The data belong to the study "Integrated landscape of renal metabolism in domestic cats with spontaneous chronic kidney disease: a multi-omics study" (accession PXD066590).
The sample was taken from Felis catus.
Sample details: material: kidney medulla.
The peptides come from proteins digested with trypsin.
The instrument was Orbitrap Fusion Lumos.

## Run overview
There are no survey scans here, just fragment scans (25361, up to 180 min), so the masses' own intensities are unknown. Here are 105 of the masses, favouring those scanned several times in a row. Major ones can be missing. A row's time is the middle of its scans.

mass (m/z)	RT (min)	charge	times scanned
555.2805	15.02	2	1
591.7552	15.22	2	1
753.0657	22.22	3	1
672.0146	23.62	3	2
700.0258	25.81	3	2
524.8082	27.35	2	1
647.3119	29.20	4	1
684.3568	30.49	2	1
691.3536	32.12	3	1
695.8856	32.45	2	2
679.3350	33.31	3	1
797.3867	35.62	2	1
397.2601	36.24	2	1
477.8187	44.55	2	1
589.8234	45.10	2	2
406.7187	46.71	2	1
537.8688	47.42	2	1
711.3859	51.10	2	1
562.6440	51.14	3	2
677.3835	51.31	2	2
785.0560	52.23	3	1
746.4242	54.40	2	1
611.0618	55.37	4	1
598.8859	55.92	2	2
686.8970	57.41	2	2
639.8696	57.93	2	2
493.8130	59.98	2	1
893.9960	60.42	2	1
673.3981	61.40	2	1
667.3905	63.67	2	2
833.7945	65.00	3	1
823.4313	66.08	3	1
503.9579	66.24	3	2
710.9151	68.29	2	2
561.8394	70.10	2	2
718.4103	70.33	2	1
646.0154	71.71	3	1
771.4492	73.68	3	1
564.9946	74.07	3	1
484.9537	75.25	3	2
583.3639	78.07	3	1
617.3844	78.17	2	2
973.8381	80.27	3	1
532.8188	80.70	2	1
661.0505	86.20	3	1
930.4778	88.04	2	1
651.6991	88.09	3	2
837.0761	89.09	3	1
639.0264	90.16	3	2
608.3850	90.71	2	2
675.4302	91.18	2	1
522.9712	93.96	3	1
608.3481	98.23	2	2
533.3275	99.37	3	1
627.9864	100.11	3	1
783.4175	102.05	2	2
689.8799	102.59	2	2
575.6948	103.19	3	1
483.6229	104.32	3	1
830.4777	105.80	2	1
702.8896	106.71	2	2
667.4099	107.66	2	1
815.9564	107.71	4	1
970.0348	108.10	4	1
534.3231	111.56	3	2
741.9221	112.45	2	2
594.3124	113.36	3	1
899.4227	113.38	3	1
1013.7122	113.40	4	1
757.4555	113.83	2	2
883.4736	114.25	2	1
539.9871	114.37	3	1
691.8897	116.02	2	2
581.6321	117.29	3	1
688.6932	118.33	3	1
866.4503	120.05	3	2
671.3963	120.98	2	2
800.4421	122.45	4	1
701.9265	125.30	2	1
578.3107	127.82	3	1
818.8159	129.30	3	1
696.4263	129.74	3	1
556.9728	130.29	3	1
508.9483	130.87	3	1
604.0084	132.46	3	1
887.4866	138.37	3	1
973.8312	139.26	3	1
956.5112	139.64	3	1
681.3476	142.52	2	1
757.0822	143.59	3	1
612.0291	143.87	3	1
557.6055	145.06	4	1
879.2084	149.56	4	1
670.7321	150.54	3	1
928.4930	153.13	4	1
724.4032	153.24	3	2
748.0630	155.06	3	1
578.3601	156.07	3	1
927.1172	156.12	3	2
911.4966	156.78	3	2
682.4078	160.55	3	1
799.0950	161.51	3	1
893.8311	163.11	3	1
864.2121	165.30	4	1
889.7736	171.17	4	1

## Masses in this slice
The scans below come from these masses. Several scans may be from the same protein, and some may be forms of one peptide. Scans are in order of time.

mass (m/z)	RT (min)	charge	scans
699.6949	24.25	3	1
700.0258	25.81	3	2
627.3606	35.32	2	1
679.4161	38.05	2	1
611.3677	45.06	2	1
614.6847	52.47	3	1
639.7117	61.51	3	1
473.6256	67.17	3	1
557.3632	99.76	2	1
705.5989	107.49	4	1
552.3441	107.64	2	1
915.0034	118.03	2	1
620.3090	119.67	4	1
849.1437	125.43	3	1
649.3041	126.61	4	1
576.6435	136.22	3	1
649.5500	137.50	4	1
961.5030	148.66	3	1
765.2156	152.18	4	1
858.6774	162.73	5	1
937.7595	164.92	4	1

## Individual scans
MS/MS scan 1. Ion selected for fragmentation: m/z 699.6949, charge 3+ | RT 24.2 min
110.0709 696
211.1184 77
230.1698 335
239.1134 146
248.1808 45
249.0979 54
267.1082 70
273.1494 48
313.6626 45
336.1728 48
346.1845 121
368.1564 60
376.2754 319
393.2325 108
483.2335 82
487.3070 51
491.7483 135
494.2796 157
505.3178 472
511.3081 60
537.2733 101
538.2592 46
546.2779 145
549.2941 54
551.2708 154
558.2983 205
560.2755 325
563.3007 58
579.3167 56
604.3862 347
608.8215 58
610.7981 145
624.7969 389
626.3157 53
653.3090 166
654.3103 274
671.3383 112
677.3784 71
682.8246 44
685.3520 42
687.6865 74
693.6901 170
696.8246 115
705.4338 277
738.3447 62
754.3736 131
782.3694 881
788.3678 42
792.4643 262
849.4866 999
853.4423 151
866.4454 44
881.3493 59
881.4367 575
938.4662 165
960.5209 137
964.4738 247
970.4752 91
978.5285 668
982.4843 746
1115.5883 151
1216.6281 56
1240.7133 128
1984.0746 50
ID: (tmt)-YTC(cam)QVTHEGSTVEK(tmt)
Confidence in the match: almost certain, 99%
Source protein: a variant or close relative of Ig-like domain-containing protein (A0ABI7XR57)
Peak identities: 376.2754 = y1 +K(tmt), 505.3178 = y2 +E, 604.3862 = y3 +V, 705.4338 = y4 +T, 792.4643 = y5 +S, 849.4866 = y6 +G, 978.5285 = y7 +E, 1115.5883 = y8 +H, 558.2983 = y8^2, 1216.6281 = y9 +T, 608.8215 = y9^2, 393.2325 = b1 +(tmt)-Y, 494.2796 = b2 +T, 654.3103 = b3 +C(cam), 782.3694 = b4 +Q, 881.4367 = b5 +V, 982.4843 = b6 +T, 560.2755 = b7^2 +H, 624.7969 = b8^2 +E, 653.3090 = b9^2 +G, 696.8246 = b10^2 +S, 487.3070 = y2-18, 960.5209 = y7-18, 549.2941 = y8-18^2, 964.4738 = b6-18, 551.2708 = b7-18^2, 738.3447 = b11-18^2, 788.3678 = b12-17^2, 626.3157 = a3, 754.3736 = a4, 853.4423 = a5, 693.6901 = precursor-18^3, 211.1184 = internal TH-28, 239.1134 = internal TH, 249.0979 = internal HE-18, 267.1082 = internal HE, 368.1564 = internal THE, 110.0709 = immonium H, 230.1698 = intact tag

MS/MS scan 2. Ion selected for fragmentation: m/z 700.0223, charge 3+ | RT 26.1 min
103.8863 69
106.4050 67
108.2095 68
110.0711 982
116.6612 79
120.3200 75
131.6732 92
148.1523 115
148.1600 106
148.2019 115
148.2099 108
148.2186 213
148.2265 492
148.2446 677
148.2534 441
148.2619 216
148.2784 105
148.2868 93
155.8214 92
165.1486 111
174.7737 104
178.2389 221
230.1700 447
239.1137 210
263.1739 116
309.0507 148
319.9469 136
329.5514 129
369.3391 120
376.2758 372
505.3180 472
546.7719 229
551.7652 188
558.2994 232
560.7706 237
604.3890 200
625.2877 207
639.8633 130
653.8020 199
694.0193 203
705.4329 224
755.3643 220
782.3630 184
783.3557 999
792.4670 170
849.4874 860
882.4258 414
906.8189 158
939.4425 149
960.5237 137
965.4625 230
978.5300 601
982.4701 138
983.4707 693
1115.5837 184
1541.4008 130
Compared with scan 1, the neutral mass is about 0.98 Da heavier. Shared peaks include that scan's y2, y3, y4, y5, y6, y7, y8 and y8^2. Moved by the same mass, divided by the ion's charge: scan 1's b4 to 783.3557, b5 to 882.4258, b6 to 983.4707, b7^2 to 560.7706, b8^2 to 625.2877.
ID: (tmt)-YTC(cam)Q(deam)VTHEGSTVEK(tmt)
Confidence in the match: highly likely, 95%
Source protein: a variant or close relative of Ig-like domain-containing protein (A0ABI7XR57)
Peak identities: 376.2758 = y1 +K(tmt), 505.3180 = y2 +E, 604.3890 = y3 +V, 705.4329 = y4 +T, 792.4670 = y5 +S, 849.4874 = y6 +G, 978.5300 = y7 +E, 1115.5837 = y8 +H, 558.2994 = y8^2, 783.3557 = b4, 882.4258 = b5 +V, 983.4707 = b6 +T, 560.7706 = b7^2 +H, 625.2877 = b8^2 +E, 653.8020 = b9^2 +G, 960.5237 = y7-18, 965.4625 = b6-18, 551.7652 = b7-18^2, 755.3643 = a4, 694.0193 = precursor-18^3, 239.1137 = internal TH, 110.0711 = immonium H, 230.1700 = intact tag

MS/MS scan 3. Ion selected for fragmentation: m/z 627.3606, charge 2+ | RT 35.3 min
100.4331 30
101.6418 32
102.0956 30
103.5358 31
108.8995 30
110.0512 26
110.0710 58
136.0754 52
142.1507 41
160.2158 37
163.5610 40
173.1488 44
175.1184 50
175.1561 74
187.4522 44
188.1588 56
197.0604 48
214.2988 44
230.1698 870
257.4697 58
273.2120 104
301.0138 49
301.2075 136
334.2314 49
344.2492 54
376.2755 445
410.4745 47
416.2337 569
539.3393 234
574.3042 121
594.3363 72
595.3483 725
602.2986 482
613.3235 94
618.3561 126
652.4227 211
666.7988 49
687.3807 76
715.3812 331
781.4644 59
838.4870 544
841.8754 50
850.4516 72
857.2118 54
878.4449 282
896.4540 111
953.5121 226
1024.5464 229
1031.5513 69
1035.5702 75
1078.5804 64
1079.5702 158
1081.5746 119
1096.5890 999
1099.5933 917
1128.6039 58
ID: (tmt)-ADGELYK(tmt)
Confidence in the match: almost certain, 99%
Source protein: Acyl-coenzyme A oxidase (ACOX3, A0ABI7Z2U2)
Peak identities: 376.2755 = y1 +K(tmt), 539.3393 = y2 +Y, 652.4227 = y3 +L, 781.4644 = y4 +E, 838.4870 = y5 +G, 953.5121 = y6 +D, 301.2075 = b1 +(tmt)-A, 416.2337 = b2 +D, 602.2986 = b4 +GE, 715.3812 = b5 +L, 878.4449 = b6 +Y, 273.2120 = a1, 574.3042 = a4, 850.4516 = a6, 618.3561 = precursor-18^2, 136.0754 = immonium Y, 230.1698 = intact tag

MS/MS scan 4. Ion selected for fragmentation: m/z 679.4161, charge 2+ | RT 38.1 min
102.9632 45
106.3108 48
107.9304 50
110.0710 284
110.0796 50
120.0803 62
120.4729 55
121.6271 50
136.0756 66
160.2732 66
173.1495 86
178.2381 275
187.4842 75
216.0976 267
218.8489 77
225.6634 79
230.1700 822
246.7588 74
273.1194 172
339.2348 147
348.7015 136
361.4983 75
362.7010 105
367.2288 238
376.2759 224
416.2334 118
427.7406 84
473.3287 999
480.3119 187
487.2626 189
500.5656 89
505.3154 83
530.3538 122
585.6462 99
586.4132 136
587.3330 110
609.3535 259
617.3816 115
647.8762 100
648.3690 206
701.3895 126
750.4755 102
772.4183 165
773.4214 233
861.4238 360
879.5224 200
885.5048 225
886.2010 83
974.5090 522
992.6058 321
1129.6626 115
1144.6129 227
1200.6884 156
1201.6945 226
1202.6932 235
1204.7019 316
ID: (tmt)-HLEYLPK(tmt)
Confidence in the match: almost certain, 99%
Source protein: Acyl-coenzyme A oxidase (ACOX3, A0ABI7Z2U2)
Peak identities: 376.2759 = y1 +K(tmt), 473.3287 = y2 +P, 586.4132 = y3 +L, 367.2288 = b1 +(tmt)-H, 480.3119 = b2 +L, 609.3535 = b3 +E, 772.4183 = b4 +Y, 885.5048 = b5 +L, 339.2348 = a1, 110.0710 = immonium H, 136.0756 = immonium Y, 230.1700 = intact tag

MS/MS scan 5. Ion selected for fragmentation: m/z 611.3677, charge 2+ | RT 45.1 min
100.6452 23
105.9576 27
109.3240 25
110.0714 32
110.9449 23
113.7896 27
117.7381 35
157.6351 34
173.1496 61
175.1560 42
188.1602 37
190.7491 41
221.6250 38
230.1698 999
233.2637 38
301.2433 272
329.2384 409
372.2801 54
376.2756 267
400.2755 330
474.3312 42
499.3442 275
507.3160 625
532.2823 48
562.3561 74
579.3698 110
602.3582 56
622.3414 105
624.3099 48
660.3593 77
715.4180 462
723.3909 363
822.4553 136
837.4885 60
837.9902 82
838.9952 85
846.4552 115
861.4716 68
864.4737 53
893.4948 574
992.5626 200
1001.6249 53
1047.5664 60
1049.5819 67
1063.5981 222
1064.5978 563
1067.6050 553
ID: (tmt)-VAVTDMK(tmt)
Confidence in the match: almost certain, 99%
Source protein: Iron-responsive element-binding protein 1 (ACO1, A0ABI7X6T6)
Peak identities: 376.2756 = y1 +K(tmt), 507.3160 = y2 +M, 622.3414 = y3 +D, 723.3909 = y4 +T, 822.4553 = y5 +V, 893.4948 = y6 +A, 329.2384 = b1 +(tmt)-V, 400.2755 = b2 +A, 499.3442 = b3 +V, 715.4180 = b5 +TD, 846.4552 = b6 +M, 301.2433 = a1, 372.2801 = a2, 602.3582 = precursor-18^2, 230.1698 = intact tag

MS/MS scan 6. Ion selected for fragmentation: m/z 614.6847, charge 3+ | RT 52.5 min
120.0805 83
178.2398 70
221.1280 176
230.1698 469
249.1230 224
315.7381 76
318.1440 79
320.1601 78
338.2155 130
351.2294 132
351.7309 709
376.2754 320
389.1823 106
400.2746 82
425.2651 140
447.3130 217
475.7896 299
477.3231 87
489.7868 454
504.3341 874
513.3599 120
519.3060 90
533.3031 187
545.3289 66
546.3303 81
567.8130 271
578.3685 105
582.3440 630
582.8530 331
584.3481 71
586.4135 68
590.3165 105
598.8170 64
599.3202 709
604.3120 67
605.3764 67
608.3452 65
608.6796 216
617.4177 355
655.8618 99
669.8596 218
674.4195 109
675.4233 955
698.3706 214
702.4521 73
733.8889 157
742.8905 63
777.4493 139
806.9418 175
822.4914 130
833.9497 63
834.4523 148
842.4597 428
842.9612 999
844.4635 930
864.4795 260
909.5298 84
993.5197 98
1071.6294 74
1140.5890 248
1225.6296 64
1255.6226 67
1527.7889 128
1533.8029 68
ID: (tmt)-K(tmt)DFESC(cam)LGAK(tmt)
Confidence in the match: almost certain, 99%
Source protein: Iron-responsive element-binding protein 1 (ACO1, A0ABI7X6T6)
Peak identities: 376.2754 = y1 +K(tmt), 447.3130 = y2 +A, 504.3341 = y3 +G, 617.4177 = y4 +L, 777.4493 = y5 +C(cam), 864.4795 = y6 +S, 993.5197 = y7 +E, 1140.5890 = y8 +F, 1255.6226 = y9 +D, 702.4521 = b2 +(tmt)-K(tmt)D, 351.7309 = b2^2, 425.2651 = b3^2 +F, 489.7868 = b4^2 +E, 533.3031 = b5^2 +S, 1225.6296 = b6 +C(cam), 669.8596 = b7^2 +L, 698.3706 = b8^2 +G, 733.8889 = b9^2 +A, 604.3120 = b6-18^2, 608.6796 = precursor-18^3, 120.0805 = immonium F, 230.1698 = intact tag

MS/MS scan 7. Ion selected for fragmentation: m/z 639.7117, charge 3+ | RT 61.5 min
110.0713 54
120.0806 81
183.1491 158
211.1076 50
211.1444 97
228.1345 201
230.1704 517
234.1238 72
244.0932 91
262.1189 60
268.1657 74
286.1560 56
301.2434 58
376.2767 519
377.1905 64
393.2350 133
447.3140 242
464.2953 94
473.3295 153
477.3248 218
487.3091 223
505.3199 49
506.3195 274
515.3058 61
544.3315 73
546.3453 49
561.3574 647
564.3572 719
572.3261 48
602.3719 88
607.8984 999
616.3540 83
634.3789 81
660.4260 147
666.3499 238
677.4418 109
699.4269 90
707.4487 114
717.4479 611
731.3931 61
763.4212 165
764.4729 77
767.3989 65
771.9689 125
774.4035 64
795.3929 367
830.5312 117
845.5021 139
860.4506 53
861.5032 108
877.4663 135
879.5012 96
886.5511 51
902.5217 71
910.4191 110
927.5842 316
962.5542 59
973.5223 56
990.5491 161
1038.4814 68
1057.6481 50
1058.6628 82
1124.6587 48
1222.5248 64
ID: INFEK(tmt)EPLGVNAK(tmt)
Confidence in the match: almost certain, 99%
Source protein: Iron-responsive element-binding protein 1 (ACO1, A0ABI7X6T6)
Peak identities: 376.2767 = y1 +K(tmt), 447.3140 = y2 +A, 561.3574 = y3 +N, 660.4260 = y4 +V, 717.4479 = y5 +G, 830.5312 = y6 +L, 927.5842 = y7 +P, 464.2953 = y7^2, 707.4487 = y9^2 +K(tmt)E, 771.9689 = y10^2 +E, 845.5021 = y11^2 +F, 902.5217 = y12^2 +N, 228.1345 = b2 +IN, 861.5032 = b5 +FEK(tmt), 990.5491 = b6 +E, 544.3315 = y3-17, 211.1076 = b2-17, 973.5223 = b6-17, 962.5542 = a6, 268.1657 = internal PLG, 616.3540 = internal EK(tmt)E, 634.3789 = internal FEK(tmt), 763.4212 = internal FEK(tmt)E, 120.0806 = immonium F, 230.1704 = intact tag

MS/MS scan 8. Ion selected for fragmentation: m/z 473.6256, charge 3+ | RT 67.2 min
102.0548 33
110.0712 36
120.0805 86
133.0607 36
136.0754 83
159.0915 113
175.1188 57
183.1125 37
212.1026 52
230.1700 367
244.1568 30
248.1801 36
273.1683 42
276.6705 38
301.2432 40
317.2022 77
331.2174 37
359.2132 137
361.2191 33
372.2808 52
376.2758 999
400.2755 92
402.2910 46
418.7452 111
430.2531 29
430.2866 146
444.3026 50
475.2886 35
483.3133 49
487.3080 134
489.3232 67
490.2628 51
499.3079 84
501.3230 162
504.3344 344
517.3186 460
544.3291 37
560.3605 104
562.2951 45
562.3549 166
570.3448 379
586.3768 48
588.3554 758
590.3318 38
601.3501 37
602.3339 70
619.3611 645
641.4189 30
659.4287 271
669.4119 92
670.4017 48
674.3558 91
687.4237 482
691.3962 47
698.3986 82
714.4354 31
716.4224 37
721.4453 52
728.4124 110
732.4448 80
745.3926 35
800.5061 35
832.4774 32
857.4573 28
ID: no reliable match

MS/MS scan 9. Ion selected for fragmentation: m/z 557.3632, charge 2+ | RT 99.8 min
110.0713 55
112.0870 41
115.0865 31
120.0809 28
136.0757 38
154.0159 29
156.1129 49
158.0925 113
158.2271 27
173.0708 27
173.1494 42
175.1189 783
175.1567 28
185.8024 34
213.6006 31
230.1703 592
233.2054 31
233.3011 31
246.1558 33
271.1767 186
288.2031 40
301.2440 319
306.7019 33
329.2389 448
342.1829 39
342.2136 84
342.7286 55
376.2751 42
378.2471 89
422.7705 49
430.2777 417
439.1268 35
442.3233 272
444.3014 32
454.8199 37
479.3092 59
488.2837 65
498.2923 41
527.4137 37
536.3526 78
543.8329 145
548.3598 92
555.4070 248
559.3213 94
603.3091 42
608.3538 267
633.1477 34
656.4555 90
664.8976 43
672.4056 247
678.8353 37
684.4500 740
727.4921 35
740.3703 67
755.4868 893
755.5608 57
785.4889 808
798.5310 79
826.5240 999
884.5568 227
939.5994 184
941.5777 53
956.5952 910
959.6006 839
ID: (tmt)-VLLEAAIR
Confidence in the match: almost certain, 99%
Source protein: Iron-responsive element-binding protein 1 (ACO1, A0ABI7X6T6)
Peak identities: 175.1189 = y1 +R, 288.2031 = y2 +I, 430.2777 = y4 +AA, 559.3213 = y5 +E, 672.4056 = y6 +L, 785.4889 = y7 +L, 329.2389 = b1 +(tmt)-V, 442.3233 = b2 +L, 555.4070 = b3 +L, 684.4500 = b4 +E, 755.4868 = b5 +A, 826.5240 = b6 +A, 939.5994 = b7 +I, 158.0925 = y1-17, 271.1767 = y2-17, 342.2136 = y3-17, 301.2440 = a1, 527.4137 = a3, 656.4555 = a4, 727.4921 = a5, 798.5310 = a6, 548.3598 = precursor-18^2, 112.0870 = immonium R-17, 230.1703 = intact tag

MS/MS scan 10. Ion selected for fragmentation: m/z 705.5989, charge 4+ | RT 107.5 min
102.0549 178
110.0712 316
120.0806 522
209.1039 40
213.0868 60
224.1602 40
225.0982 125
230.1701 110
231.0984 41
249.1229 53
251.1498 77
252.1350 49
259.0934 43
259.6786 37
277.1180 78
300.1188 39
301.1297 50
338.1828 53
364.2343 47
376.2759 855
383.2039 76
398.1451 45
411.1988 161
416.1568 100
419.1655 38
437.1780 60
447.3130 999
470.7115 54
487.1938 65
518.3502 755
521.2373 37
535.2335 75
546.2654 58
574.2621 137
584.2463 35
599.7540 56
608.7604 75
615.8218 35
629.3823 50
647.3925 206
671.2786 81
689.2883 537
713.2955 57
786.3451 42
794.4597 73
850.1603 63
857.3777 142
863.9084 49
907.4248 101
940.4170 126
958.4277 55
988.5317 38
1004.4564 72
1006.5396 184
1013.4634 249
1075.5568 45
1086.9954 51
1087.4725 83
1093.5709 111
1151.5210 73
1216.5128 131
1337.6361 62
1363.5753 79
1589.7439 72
ID: TTAHYDPATEEFILHSPDFEAAK(tmt)
Confidence in the match: almost certain, 99%
Source protein: Acyl-coenzyme A oxidase (ACOX3, A0ABI7Z2U2)
Peak identities: 376.2759 = y1 +K(tmt), 447.3130 = y2 +A, 224.1602 = y2^2, 518.3502 = y3 +A, 259.6786 = y3^2, 647.3925 = y4 +E, 794.4597 = y5 +F, 1006.5396 = y7 +PD, 1093.5709 = y8 +S, 615.8218 = y9^2 +H, 411.1988 = b4, 574.2621 = b5 +Y, 689.2883 = b6 +D, 786.3451 = b7 +P, 857.3777 = b8 +A, 958.4277 = b9 +T, 1087.4725 = b10 +E, 1216.5128 = b11 +E, 608.7604 = b11^2, 1363.5753 = b12 +F, 1589.7439 = b14 +IL, 863.9084 = b15^2 +H, 907.4248 = b16^2 +S, 1013.4634 = b18^2 +PD, 1086.9954 = b19^2 +F, 1151.5210 = b20^2 +E, 629.3823 = y4-18, 988.5317 = y7-18, 1075.5568 = y8-18, 671.2786 = b6-18, 940.4170 = b9-18, 470.7115 = b9-18^2, 535.2335 = b10-18^2, 599.7540 = b11-18^2, 1004.4564 = b18-18^2, 383.2039 = a4, 546.2654 = a5, 209.1039 = internal AH, 213.0868 = internal DP, 225.0982 = internal HS, 231.0984 = internal TE, 249.1229 = internal EF-28, 251.1498 = internal LH, 259.0934 = internal EE, 277.1180 = internal EF, 300.1188 = internal SPD, 301.1297 = internal HY, 338.1828 = internal LHS, 364.2343 = internal ILH, 416.1568 = internal HYD, 437.1780 = internal HSPD, 487.1938 = internal AHYD, 102.0549 = immonium E, 110.0712 = immonium H, 120.0806 = immonium F, 230.1701 = intact tag

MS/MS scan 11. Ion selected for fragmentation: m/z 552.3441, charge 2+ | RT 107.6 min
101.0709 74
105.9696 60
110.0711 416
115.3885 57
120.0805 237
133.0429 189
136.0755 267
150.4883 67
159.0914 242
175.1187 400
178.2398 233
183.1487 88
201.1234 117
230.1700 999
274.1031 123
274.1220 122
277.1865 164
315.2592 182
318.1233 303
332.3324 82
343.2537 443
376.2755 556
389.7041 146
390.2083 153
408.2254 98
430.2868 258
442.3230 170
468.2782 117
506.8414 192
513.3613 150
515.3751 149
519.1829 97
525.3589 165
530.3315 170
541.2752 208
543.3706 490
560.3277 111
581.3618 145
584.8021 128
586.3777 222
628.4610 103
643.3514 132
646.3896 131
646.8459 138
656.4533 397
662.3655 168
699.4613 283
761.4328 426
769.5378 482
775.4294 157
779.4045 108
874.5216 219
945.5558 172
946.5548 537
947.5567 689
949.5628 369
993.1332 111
ID: (tmt)-LVTLLC(cam)R
Confidence in the match: highly likely, 85%
Source protein: Podocalyxin (PODXL, A0ABI7WQR9)
Peak identities: 175.1187 = y1 +R, 662.3655 = y5, 761.4328 = y6 +V, 343.2537 = b1 +(tmt)-L, 442.3230 = b2 +V, 543.3706 = b3 +T, 656.4533 = b4 +L, 769.5378 = b5 +L, 318.1233 = y2-17, 525.3589 = b3-18, 315.2592 = a1, 515.3751 = a3, 628.4610 = a4, 133.0429 = immonium C(cam), 230.1700 = intact tag

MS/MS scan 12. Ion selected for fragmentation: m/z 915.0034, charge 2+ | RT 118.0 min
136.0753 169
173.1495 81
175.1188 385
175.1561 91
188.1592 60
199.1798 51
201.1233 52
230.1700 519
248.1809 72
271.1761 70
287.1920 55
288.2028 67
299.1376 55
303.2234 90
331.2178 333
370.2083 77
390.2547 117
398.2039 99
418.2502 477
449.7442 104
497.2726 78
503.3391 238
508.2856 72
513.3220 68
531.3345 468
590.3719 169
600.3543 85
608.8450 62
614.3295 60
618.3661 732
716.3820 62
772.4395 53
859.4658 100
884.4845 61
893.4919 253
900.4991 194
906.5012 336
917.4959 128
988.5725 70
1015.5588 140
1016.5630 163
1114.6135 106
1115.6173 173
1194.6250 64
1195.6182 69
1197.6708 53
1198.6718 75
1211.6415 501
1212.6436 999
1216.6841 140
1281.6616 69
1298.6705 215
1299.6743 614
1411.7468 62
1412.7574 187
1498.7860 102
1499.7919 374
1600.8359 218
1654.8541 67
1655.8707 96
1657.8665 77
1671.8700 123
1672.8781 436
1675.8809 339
ID: (tmt)-TSLSPGSGVVTYYLR
Confidence in the match: almost certain, 99%
Source protein: Iron-responsive element-binding protein 1 (ACO1, A0ABI7X6T6)
Peak identities: 175.1188 = y1 +R, 288.2028 = y2 +L, 614.3295 = y4 +YY, 1211.6415 = y11, 1298.6705 = y12 +S, 1411.7468 = y13 +L, 1498.7860 = y14 +S, 331.2178 = b1 +(tmt)-T, 418.2502 = b2 +S, 531.3345 = b3 +L, 618.3661 = b4 +S, 772.4395 = b6 +PG, 859.4658 = b7 +S, 1015.5588 = b9 +GV, 271.1761 = y2-17, 1194.6250 = y11-17, 513.3220 = b3-18, 600.3543 = b4-18, 1197.6708 = b11-18, 303.2234 = a1, 390.2547 = a2, 503.3391 = a3, 590.3719 = a4, 201.1233 = internal SL, 398.2039 = internal PGSGV, 497.2726 = internal PGSGVV, 136.0753 = immonium Y, 230.1700 = intact tag, 1016.5630 = b9 iso1, 1195.6182 = y11-17 iso1, 1198.6718 = b11-18 iso1

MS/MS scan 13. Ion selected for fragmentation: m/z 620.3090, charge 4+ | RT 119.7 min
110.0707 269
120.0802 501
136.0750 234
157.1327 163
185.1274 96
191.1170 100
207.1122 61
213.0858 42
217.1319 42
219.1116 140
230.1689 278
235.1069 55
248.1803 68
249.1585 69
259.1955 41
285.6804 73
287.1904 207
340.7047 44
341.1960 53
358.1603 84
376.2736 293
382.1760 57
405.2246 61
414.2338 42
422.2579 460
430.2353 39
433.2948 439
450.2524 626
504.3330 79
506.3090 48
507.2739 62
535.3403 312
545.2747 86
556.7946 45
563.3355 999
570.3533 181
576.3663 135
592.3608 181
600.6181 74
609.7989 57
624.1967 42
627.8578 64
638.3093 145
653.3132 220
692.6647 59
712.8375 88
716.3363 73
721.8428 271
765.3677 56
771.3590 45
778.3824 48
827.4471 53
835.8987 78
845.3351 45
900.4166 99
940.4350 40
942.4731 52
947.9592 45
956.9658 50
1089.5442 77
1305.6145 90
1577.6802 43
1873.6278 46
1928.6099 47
ID: unassigned

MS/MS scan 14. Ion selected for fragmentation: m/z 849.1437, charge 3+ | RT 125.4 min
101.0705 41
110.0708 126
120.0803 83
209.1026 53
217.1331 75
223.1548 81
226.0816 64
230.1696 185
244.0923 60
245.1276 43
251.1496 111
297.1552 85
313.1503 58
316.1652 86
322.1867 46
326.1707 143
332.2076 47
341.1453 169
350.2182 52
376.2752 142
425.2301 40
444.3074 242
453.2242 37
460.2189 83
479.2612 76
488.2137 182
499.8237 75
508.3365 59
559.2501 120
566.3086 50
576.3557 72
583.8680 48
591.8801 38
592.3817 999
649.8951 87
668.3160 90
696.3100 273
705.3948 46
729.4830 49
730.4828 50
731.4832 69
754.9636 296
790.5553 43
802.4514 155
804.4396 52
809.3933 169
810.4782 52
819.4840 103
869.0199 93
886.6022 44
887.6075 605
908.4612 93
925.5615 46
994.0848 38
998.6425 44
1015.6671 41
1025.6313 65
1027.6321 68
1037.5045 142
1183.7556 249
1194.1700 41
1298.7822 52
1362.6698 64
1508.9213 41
ID: (ac)-SNPFAHLVEPLDPAQPGK(tmt)K(tmt)
Confidence in the match: almost certain, 99%
Source protein: Iron-responsive element-binding protein 1 (ACO1, A0ABI7X6T6)
Peak identities: 376.2752 = y1 +K(tmt), 790.5553 = y3 +GK(tmt), 887.6075 = y4 +P, 444.3074 = y4^2, 1015.6671 = y5 +Q, 508.3365 = y5^2, 1183.7556 = y7 +PA, 592.3817 = y7^2, 1298.7822 = y8 +D, 649.8951 = y8^2, 1508.9213 = y10 +PL, 754.9636 = y10^2, 819.4840 = y11^2 +E, 869.0199 = y12^2 +V, 925.5615 = y13^2 +L, 994.0848 = y14^2 +H, 244.0923 = b2 +(ac)-SN, 341.1453 = b3 +P, 488.2137 = b4 +F, 559.2501 = b5 +A, 696.3100 = b6 +H, 809.3933 = b7 +L, 908.4612 = b8 +V, 1037.5045 = b9 +E, 1362.6698 = b12 +PLD, 998.6425 = y5-17, 499.8237 = y5-17^2, 583.8680 = y7-17^2, 810.4782 = y11-18^2, 226.0816 = b2-18, 313.1503 = a3, 460.2189 = a4, 668.3160 = a6, 209.1026 = internal AH, 217.1331 = internal PF-28, 223.1548 = internal HL-28, 245.1276 = internal PF, 251.1496 = internal HL, 297.1552 = internal PAQ, 316.1652 = internal PFA, 322.1867 = internal AHL, 326.1707 = internal VEP, 350.2182 = internal HLV, 453.2242 = internal PFAH, 479.2612 = internal HLVE, 566.3086 = internal PFAHL, 101.0705 = immonium Q, 110.0708 = immonium H, 120.0803 = immonium F, 230.1696 = intact tag

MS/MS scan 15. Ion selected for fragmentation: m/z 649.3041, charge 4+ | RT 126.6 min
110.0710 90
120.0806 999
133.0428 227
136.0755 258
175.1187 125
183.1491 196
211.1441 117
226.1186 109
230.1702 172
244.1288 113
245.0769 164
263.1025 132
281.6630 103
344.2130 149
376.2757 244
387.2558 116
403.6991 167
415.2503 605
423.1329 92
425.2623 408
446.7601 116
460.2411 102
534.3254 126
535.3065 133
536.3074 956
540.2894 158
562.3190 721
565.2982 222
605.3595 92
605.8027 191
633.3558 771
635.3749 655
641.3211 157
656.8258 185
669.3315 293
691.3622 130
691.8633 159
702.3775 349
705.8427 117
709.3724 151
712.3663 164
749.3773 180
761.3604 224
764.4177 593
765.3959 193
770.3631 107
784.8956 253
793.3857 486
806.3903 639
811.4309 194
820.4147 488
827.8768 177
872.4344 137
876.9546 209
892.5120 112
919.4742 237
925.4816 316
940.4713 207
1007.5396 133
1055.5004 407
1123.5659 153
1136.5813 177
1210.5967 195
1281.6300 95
ID: (tmt)-NAFAC(cam)FDEEASGFIHEDHLR
Confidence in the match: almost certain, 99%
Source protein: a variant or close relative of EF-hand domain-containing protein (COX11, A0ABI7WII9)
Peak identities: 175.1187 = y1 +R, 425.2623 = y3 +HL, 540.2894 = y4 +D, 669.3315 = y5 +E, 806.3903 = y6 +H, 403.6991 = y6^2, 919.4742 = y7 +I, 460.2411 = y7^2, 1123.5659 = y9 +GF, 1210.5967 = y10 +S, 605.8027 = y10^2, 1281.6300 = y11 +A, 641.3211 = y11^2, 705.8427 = y12^2 +E, 770.3631 = y13^2 +E, 827.8768 = y14^2 +D, 344.2130 = b1 +(tmt)-N, 415.2503 = b2 +A, 562.3190 = b3 +F, 633.3558 = b4 +A, 793.3857 = b5 +C(cam), 761.3604 = y13-18^2, 387.2558 = a2, 534.3254 = a3, 605.3595 = a4, 765.3959 = a5, 245.0769 = internal DE, 263.1025 = internal FD, 423.1329 = internal C(cam)FD, 110.0710 = immonium H, 120.0806 = immonium F, 133.0428 = immonium C(cam), 230.1702 = intact tag

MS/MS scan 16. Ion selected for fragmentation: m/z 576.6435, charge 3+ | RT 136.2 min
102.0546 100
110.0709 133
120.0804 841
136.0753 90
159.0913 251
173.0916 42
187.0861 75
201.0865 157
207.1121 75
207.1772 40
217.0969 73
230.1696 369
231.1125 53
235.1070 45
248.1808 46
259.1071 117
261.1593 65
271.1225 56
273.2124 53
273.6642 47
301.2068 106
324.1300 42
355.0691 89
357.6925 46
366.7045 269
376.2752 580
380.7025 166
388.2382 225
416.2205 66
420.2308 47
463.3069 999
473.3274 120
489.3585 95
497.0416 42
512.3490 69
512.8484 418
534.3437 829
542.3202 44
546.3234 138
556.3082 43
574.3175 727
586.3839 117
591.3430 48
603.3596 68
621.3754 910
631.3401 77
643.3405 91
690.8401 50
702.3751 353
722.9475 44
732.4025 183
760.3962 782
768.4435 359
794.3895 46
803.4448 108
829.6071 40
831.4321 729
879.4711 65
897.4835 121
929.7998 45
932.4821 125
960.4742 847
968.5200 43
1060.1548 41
ID: (tmt)-ASWWAEFSASK(tmt)
Confidence in the match: almost certain, 99%
Source protein: Acyl-coenzyme A oxidase (ACOX3, A0ABI7Z2U2)
Peak identities: 376.2752 = y1 +K(tmt), 463.3069 = y2 +S, 534.3437 = y3 +A, 621.3754 = y4 +S, 768.4435 = y5 +F, 897.4835 = y6 +E, 968.5200 = y7 +A, 301.2068 = b1 +(tmt)-A, 388.2382 = b2 +S, 574.3175 = b3 +W, 760.3962 = b4 +W, 831.4321 = b5 +A, 960.4742 = b6 +E, 603.3596 = y4-18, 879.4711 = y6-18, 556.3082 = b3-18, 273.2124 = a1, 546.3234 = a3, 732.4025 = a4, 932.4821 = a6, 173.0916 = internal AE-28, 201.0865 = internal AE, 207.1121 = internal FS-28, 217.0969 = internal FS-18, 235.1070 = internal FS, 102.0546 = immonium E, 120.0804 = immonium F, 159.0913 = immonium W, 230.1696 = intact tag

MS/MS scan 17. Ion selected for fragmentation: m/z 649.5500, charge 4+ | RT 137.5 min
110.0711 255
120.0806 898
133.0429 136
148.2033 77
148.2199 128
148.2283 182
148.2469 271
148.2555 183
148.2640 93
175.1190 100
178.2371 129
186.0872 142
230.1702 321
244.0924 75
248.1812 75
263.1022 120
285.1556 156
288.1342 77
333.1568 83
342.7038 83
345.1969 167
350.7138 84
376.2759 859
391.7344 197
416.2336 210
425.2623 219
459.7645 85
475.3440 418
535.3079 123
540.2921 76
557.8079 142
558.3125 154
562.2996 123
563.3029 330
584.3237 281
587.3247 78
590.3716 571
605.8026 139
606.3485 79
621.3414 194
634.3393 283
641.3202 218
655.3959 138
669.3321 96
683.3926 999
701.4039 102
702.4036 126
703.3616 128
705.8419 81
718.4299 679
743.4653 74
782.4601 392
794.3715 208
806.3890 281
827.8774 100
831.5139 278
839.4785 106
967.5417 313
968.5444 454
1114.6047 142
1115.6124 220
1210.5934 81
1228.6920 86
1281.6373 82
Against scan 15, the neutral mass is about 0.98 Da heavier. The peaks in common include that scan's y5, y6, y10, y10^2, y11, y11^2, y12^2 and y14^2. Shifted by that mass: that scan's b1 to 345.1969, b2 to 416.2336, b3 to 563.3029, b4 to 634.3393, b5 to 794.3715.
ID: (tmt)-N(deam)AFAC(cam)FDEEASGFIHEDHLR
Confidence in the match: almost certain, 99%
Source protein: a variant or close relative of EF-hand domain-containing protein (COX11, A0ABI7WII9)
Peak identities: 175.1190 = y1 +R, 425.2623 = y3 +HL, 540.2921 = y4 +D, 669.3321 = y5 +E, 806.3890 = y6 +H, 1210.5934 = y10, 605.8026 = y10^2, 1281.6373 = y11 +A, 641.3202 = y11^2, 705.8419 = y12^2 +E, 827.8774 = y14^2 +DE, 345.1969 = b1 +(tmt)-N(deam), 416.2336 = b2 +A, 563.3029 = b3 +F, 634.3393 = b4 +A, 794.3715 = b5 +C(cam), 535.3079 = a3, 606.3485 = a4, 110.0711 = immonium H, 120.0806 = immonium F, 133.0429 = immonium C(cam), 230.1702 = intact tag

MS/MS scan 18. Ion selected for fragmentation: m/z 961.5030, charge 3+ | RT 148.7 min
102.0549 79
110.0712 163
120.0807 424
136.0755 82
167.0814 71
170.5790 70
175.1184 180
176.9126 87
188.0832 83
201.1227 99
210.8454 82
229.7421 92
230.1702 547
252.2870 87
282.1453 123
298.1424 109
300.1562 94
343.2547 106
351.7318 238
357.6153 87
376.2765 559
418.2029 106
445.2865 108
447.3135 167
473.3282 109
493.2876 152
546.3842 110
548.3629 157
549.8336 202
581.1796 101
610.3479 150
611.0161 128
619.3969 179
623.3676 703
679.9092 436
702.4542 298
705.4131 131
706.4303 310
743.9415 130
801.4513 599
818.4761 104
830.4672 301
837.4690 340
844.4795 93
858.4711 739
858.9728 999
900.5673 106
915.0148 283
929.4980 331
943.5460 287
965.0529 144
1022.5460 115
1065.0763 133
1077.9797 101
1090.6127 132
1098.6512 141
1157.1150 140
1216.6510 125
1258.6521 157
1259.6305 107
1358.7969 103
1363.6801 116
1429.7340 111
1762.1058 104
ID: (tmt)-ILNMEIFGC(cam)FAVTEVSHGSNAK(tmt)
Confidence in the match: highly likely, 90%
Source protein: Acyl-coenzyme A oxidase (ACOX3, A0ABI7Z2U2)
Peak identities: 376.2765 = y1 +K(tmt), 447.3135 = y2 +A, 705.4131 = y5 +GSN, 929.4980 = y7 +SH, 1258.6521 = y10 +TEV, 343.2547 = b1 +(tmt)-I, 830.4672 = b5, 943.5460 = b6 +I, 1090.6127 = b7 +F, 102.0549 = immonium E, 110.0712 = immonium H, 120.0807 = immonium F, 230.1702 = intact tag

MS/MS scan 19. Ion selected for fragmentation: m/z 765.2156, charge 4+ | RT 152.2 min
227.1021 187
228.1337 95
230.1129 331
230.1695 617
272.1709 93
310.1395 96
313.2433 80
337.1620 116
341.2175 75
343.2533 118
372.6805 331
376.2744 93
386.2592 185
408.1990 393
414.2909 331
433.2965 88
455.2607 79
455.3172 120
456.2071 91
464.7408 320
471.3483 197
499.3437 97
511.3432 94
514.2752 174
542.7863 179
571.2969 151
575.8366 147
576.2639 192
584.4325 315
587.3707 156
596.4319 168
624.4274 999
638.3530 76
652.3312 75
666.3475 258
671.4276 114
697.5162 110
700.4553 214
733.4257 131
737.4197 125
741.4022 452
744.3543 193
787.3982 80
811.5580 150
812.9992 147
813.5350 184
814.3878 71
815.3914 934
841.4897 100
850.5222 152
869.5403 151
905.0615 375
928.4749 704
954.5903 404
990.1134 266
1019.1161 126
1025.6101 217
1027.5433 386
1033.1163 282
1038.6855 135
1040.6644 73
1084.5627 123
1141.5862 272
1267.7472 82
ID: (tmt)-LAPIPETQAVAIK(tmt)EIAIQTNLLPR
Confidence in the match: almost certain, 99%
Source protein: Podocalyxin (PODXL, A0ABI7WQR9)
Peak identities: 272.1709 = y2 +PR, 841.4897 = y7, 1025.6101 = y9 +AI, 812.9992 = y12^2 +K(tmt)EI, 869.5403 = y13^2 +I, 905.0615 = y14^2 +A, 990.1134 = y16^2 +AV, 343.2533 = b1 +(tmt)-L, 414.2909 = b2 +A, 511.3432 = b3 +P, 624.4274 = b4 +I, 850.5222 = b6 +PE, 596.4319 = a4, 341.2175 = internal NLL, 456.2071 = internal PETQ, 666.3475 = internal PIPETQ, 671.4276 = internal AIK(tmt)E, 230.1695 = intact tag

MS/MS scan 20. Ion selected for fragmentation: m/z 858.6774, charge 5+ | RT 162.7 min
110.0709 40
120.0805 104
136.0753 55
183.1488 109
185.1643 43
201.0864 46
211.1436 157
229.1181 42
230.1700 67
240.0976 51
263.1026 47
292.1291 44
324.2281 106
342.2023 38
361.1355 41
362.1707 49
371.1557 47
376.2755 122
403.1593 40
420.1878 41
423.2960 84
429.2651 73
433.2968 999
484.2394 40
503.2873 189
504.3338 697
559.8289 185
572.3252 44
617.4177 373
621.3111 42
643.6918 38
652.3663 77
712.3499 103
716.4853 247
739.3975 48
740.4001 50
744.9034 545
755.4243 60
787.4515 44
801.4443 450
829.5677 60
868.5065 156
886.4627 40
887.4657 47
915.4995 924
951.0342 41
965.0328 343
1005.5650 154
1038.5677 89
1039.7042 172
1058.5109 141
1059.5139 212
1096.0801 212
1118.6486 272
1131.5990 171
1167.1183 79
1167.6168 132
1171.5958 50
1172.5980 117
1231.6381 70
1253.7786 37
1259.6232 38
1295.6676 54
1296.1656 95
ID: (tmt)-QAPQTIHLPSGEILDVFDAAEQYQQAGLPLIVLAGK(tmt)
Confidence in the match: almost certain, 99%
Source protein: Iron-responsive element-binding protein 1 (ACO1, A0ABI7X6T6)
Peak identities: 376.2755 = y1 +K(tmt), 433.2968 = y2 +G, 504.3338 = y3 +A, 617.4177 = y4 +L, 716.4853 = y5 +V, 829.5677 = y6 +I, 1039.7042 = y8 +PL, 429.2651 = b2 +(tmt)-QA, 755.4243 = b5 +PQT, 868.5065 = b6 +I, 1005.5650 = b7 +H, 503.2873 = b7^2, 1118.6486 = b8 +L, 559.8289 = b8^2, 744.9034 = b12^2, 801.4443 = b13^2 +I, 915.4995 = b15^2 +LD, 965.0328 = b16^2 +V, 1038.5677 = b17^2 +F, 1096.0801 = b18^2 +D, 1131.5990 = b19^2 +A, 1167.1183 = b20^2 +A, 1231.6381 = b21^2 +E, 1295.6676 = b22^2 +Q, 183.1488 = internal LP-28, 201.0864 = internal AE, 211.1436 = internal LP, 229.1181 = internal LD, 263.1026 = internal FD, 292.1291 = internal QY, 324.2281 = internal LPL, 342.2023 = internal ILD, 362.1707 = internal DVF, 371.1557 = internal PSGE, 420.1878 = internal QYQ, 423.2960 = internal PLIV, 484.2394 = internal PSGEI, 110.0709 = immonium H, 120.0805 = immonium F, 136.0753 = immonium Y, 230.1700 = intact tag, 1167.6168 = b20^2 iso1, 1296.1656 = b22^2 iso1

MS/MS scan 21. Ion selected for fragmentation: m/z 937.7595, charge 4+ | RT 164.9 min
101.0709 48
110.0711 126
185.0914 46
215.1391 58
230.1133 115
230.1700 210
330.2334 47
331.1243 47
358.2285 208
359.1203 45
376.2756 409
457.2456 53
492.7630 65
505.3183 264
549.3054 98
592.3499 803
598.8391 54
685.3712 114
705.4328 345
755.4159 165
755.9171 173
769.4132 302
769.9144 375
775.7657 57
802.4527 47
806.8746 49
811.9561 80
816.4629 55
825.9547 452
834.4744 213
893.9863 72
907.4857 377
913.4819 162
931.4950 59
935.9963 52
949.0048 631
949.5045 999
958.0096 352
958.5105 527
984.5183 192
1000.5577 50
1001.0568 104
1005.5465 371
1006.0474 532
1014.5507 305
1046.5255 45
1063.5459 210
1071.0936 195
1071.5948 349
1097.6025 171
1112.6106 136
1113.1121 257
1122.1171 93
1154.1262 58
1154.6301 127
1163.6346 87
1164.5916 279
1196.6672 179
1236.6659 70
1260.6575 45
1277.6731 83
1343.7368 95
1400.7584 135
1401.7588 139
ID: (tmt)-QPTELDALVFGHLYTILTTQLTNDELSEK(tmt)
Confidence in the match: almost certain, 99%
Source protein: Metaxin 2 (MTX2, A0ABI7Z5X9)
Peak identities: 376.2756 = y1 +K(tmt), 505.3183 = y2 +E, 592.3499 = y3 +S, 705.4328 = y4 +L, 834.4744 = y5 +E, 949.5045 = y6 +D, 1063.5459 = y7 +N, 1164.5916 = y8 +T, 1277.6731 = y9 +L, 358.2285 = b1 +(tmt)-Q, 685.3712 = b4 +PTE, 913.4819 = b6 +LD, 984.5183 = b7 +A, 1097.6025 = b8 +L, 1196.6672 = b9 +V, 1343.7368 = b10 +F, 1400.7584 = b11 +G, 769.4132 = b12^2 +H, 825.9547 = b13^2 +L, 907.4857 = b14^2 +Y, 958.0096 = b15^2 +T, 1014.5507 = b16^2 +I, 1071.0936 = b17^2 +L, 816.4629 = y5-18, 931.4950 = y6-18, 1046.5255 = y7-17, 1260.6575 = y9-17, 949.0048 = b15-18^2, 1005.5465 = b16-18^2, 1006.0474 = b16-17^2, 1112.6106 = b18-18^2, 1113.1121 = b18-17^2, 1163.6346 = b19-17^2, 330.2334 = a1, 215.1391 = internal TI, 230.1133 = internal TQ, 331.1243 = internal TND, 359.1203 = internal NDE, 101.0709 = immonium Q, 110.0711 = immonium H, 230.1700 = intact tag, 769.9144 = b12^2 iso1, 958.5105 = b15^2 iso1, 1071.5948 = b17^2 iso1, 1401.7588 = b11 iso1

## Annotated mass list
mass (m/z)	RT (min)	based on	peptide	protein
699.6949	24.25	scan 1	(tmt)-YTC(cam)QVTHEGSTVEK(tmt)	a variant or close relative of Ig-like domain-containing protein (A0ABI7XR57)
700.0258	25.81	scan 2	(tmt)-YTC(cam)Q(deam)VTHEGSTVEK(tmt)	a variant or close relative of Ig-like domain-containing protein (A0ABI7XR57)
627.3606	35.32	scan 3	(tmt)-ADGELYK(tmt)	ACOX3
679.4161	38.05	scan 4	(tmt)-HLEYLPK(tmt)	ACOX3
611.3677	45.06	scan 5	(tmt)-VAVTDMK(tmt)	ACO1
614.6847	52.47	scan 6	(tmt)-K(tmt)DFESC(cam)LGAK(tmt)	ACO1
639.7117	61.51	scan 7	INFEK(tmt)EPLGVNAK(tmt)	ACO1
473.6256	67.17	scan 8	not assigned	-
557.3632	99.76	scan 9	(tmt)-VLLEAAIR	ACO1
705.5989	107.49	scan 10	TTAHYDPATEEFILHSPDFEAAK(tmt)	ACOX3
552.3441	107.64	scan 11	(tmt)-LVTLLC(cam)R	PODXL
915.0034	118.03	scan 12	(tmt)-TSLSPGSGVVTYYLR	ACO1
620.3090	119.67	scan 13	not assigned	-
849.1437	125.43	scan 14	(ac)-SNPFAHLVEPLDPAQPGK(tmt)K(tmt)	ACO1
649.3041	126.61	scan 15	(tmt)-NAFAC(cam)FDEEASGFIHEDHLR	a variant or close relative of COX11
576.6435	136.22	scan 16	(tmt)-ASWWAEFSASK(tmt)	ACOX3
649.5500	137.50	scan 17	(tmt)-N(deam)AFAC(cam)FDEEASGFIHEDHLR	a variant or close relative of COX11
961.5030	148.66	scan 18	(tmt)-ILNMEIFGC(cam)FAVTEVSHGSNAK(tmt)	ACOX3
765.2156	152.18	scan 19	(tmt)-LAPIPETQAVAIK(tmt)EIAIQTNLLPR	PODXL
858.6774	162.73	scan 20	(tmt)-QAPQTIHLPSGEILDVFDAAEQYQQAGLPLIVLAGK(tmt)	ACO1
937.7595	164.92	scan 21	(tmt)-QPTELDALVFGHLYTILTTQLTNDELSEK(tmt)	MTX2

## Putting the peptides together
- Scans 3, 4, 10, 16 and 18: 5 peptides of Acyl-coenzyme A oxidase (ACOX3, A0ABI7Z2U2). These scans cover residues 140-168, 172-194, 658-664 and 680-690 of its 700 residues.
- Scans 5, 6, 7, 9, 12, 14 and 20: 7 peptides of Iron-responsive element-binding protein 1 (ACO1, A0ABI7X6T6). These scans cover residues 2-20, 41-48, 380-396, 502-516, 601-613 and 770-805 of its 922 residues.
- Scans 11 and 19: 2 peptides of Podocalyxin (PODXL, A0ABI7WQR9). These scans cover residues 396-402 and 419-442 of its 578 residues.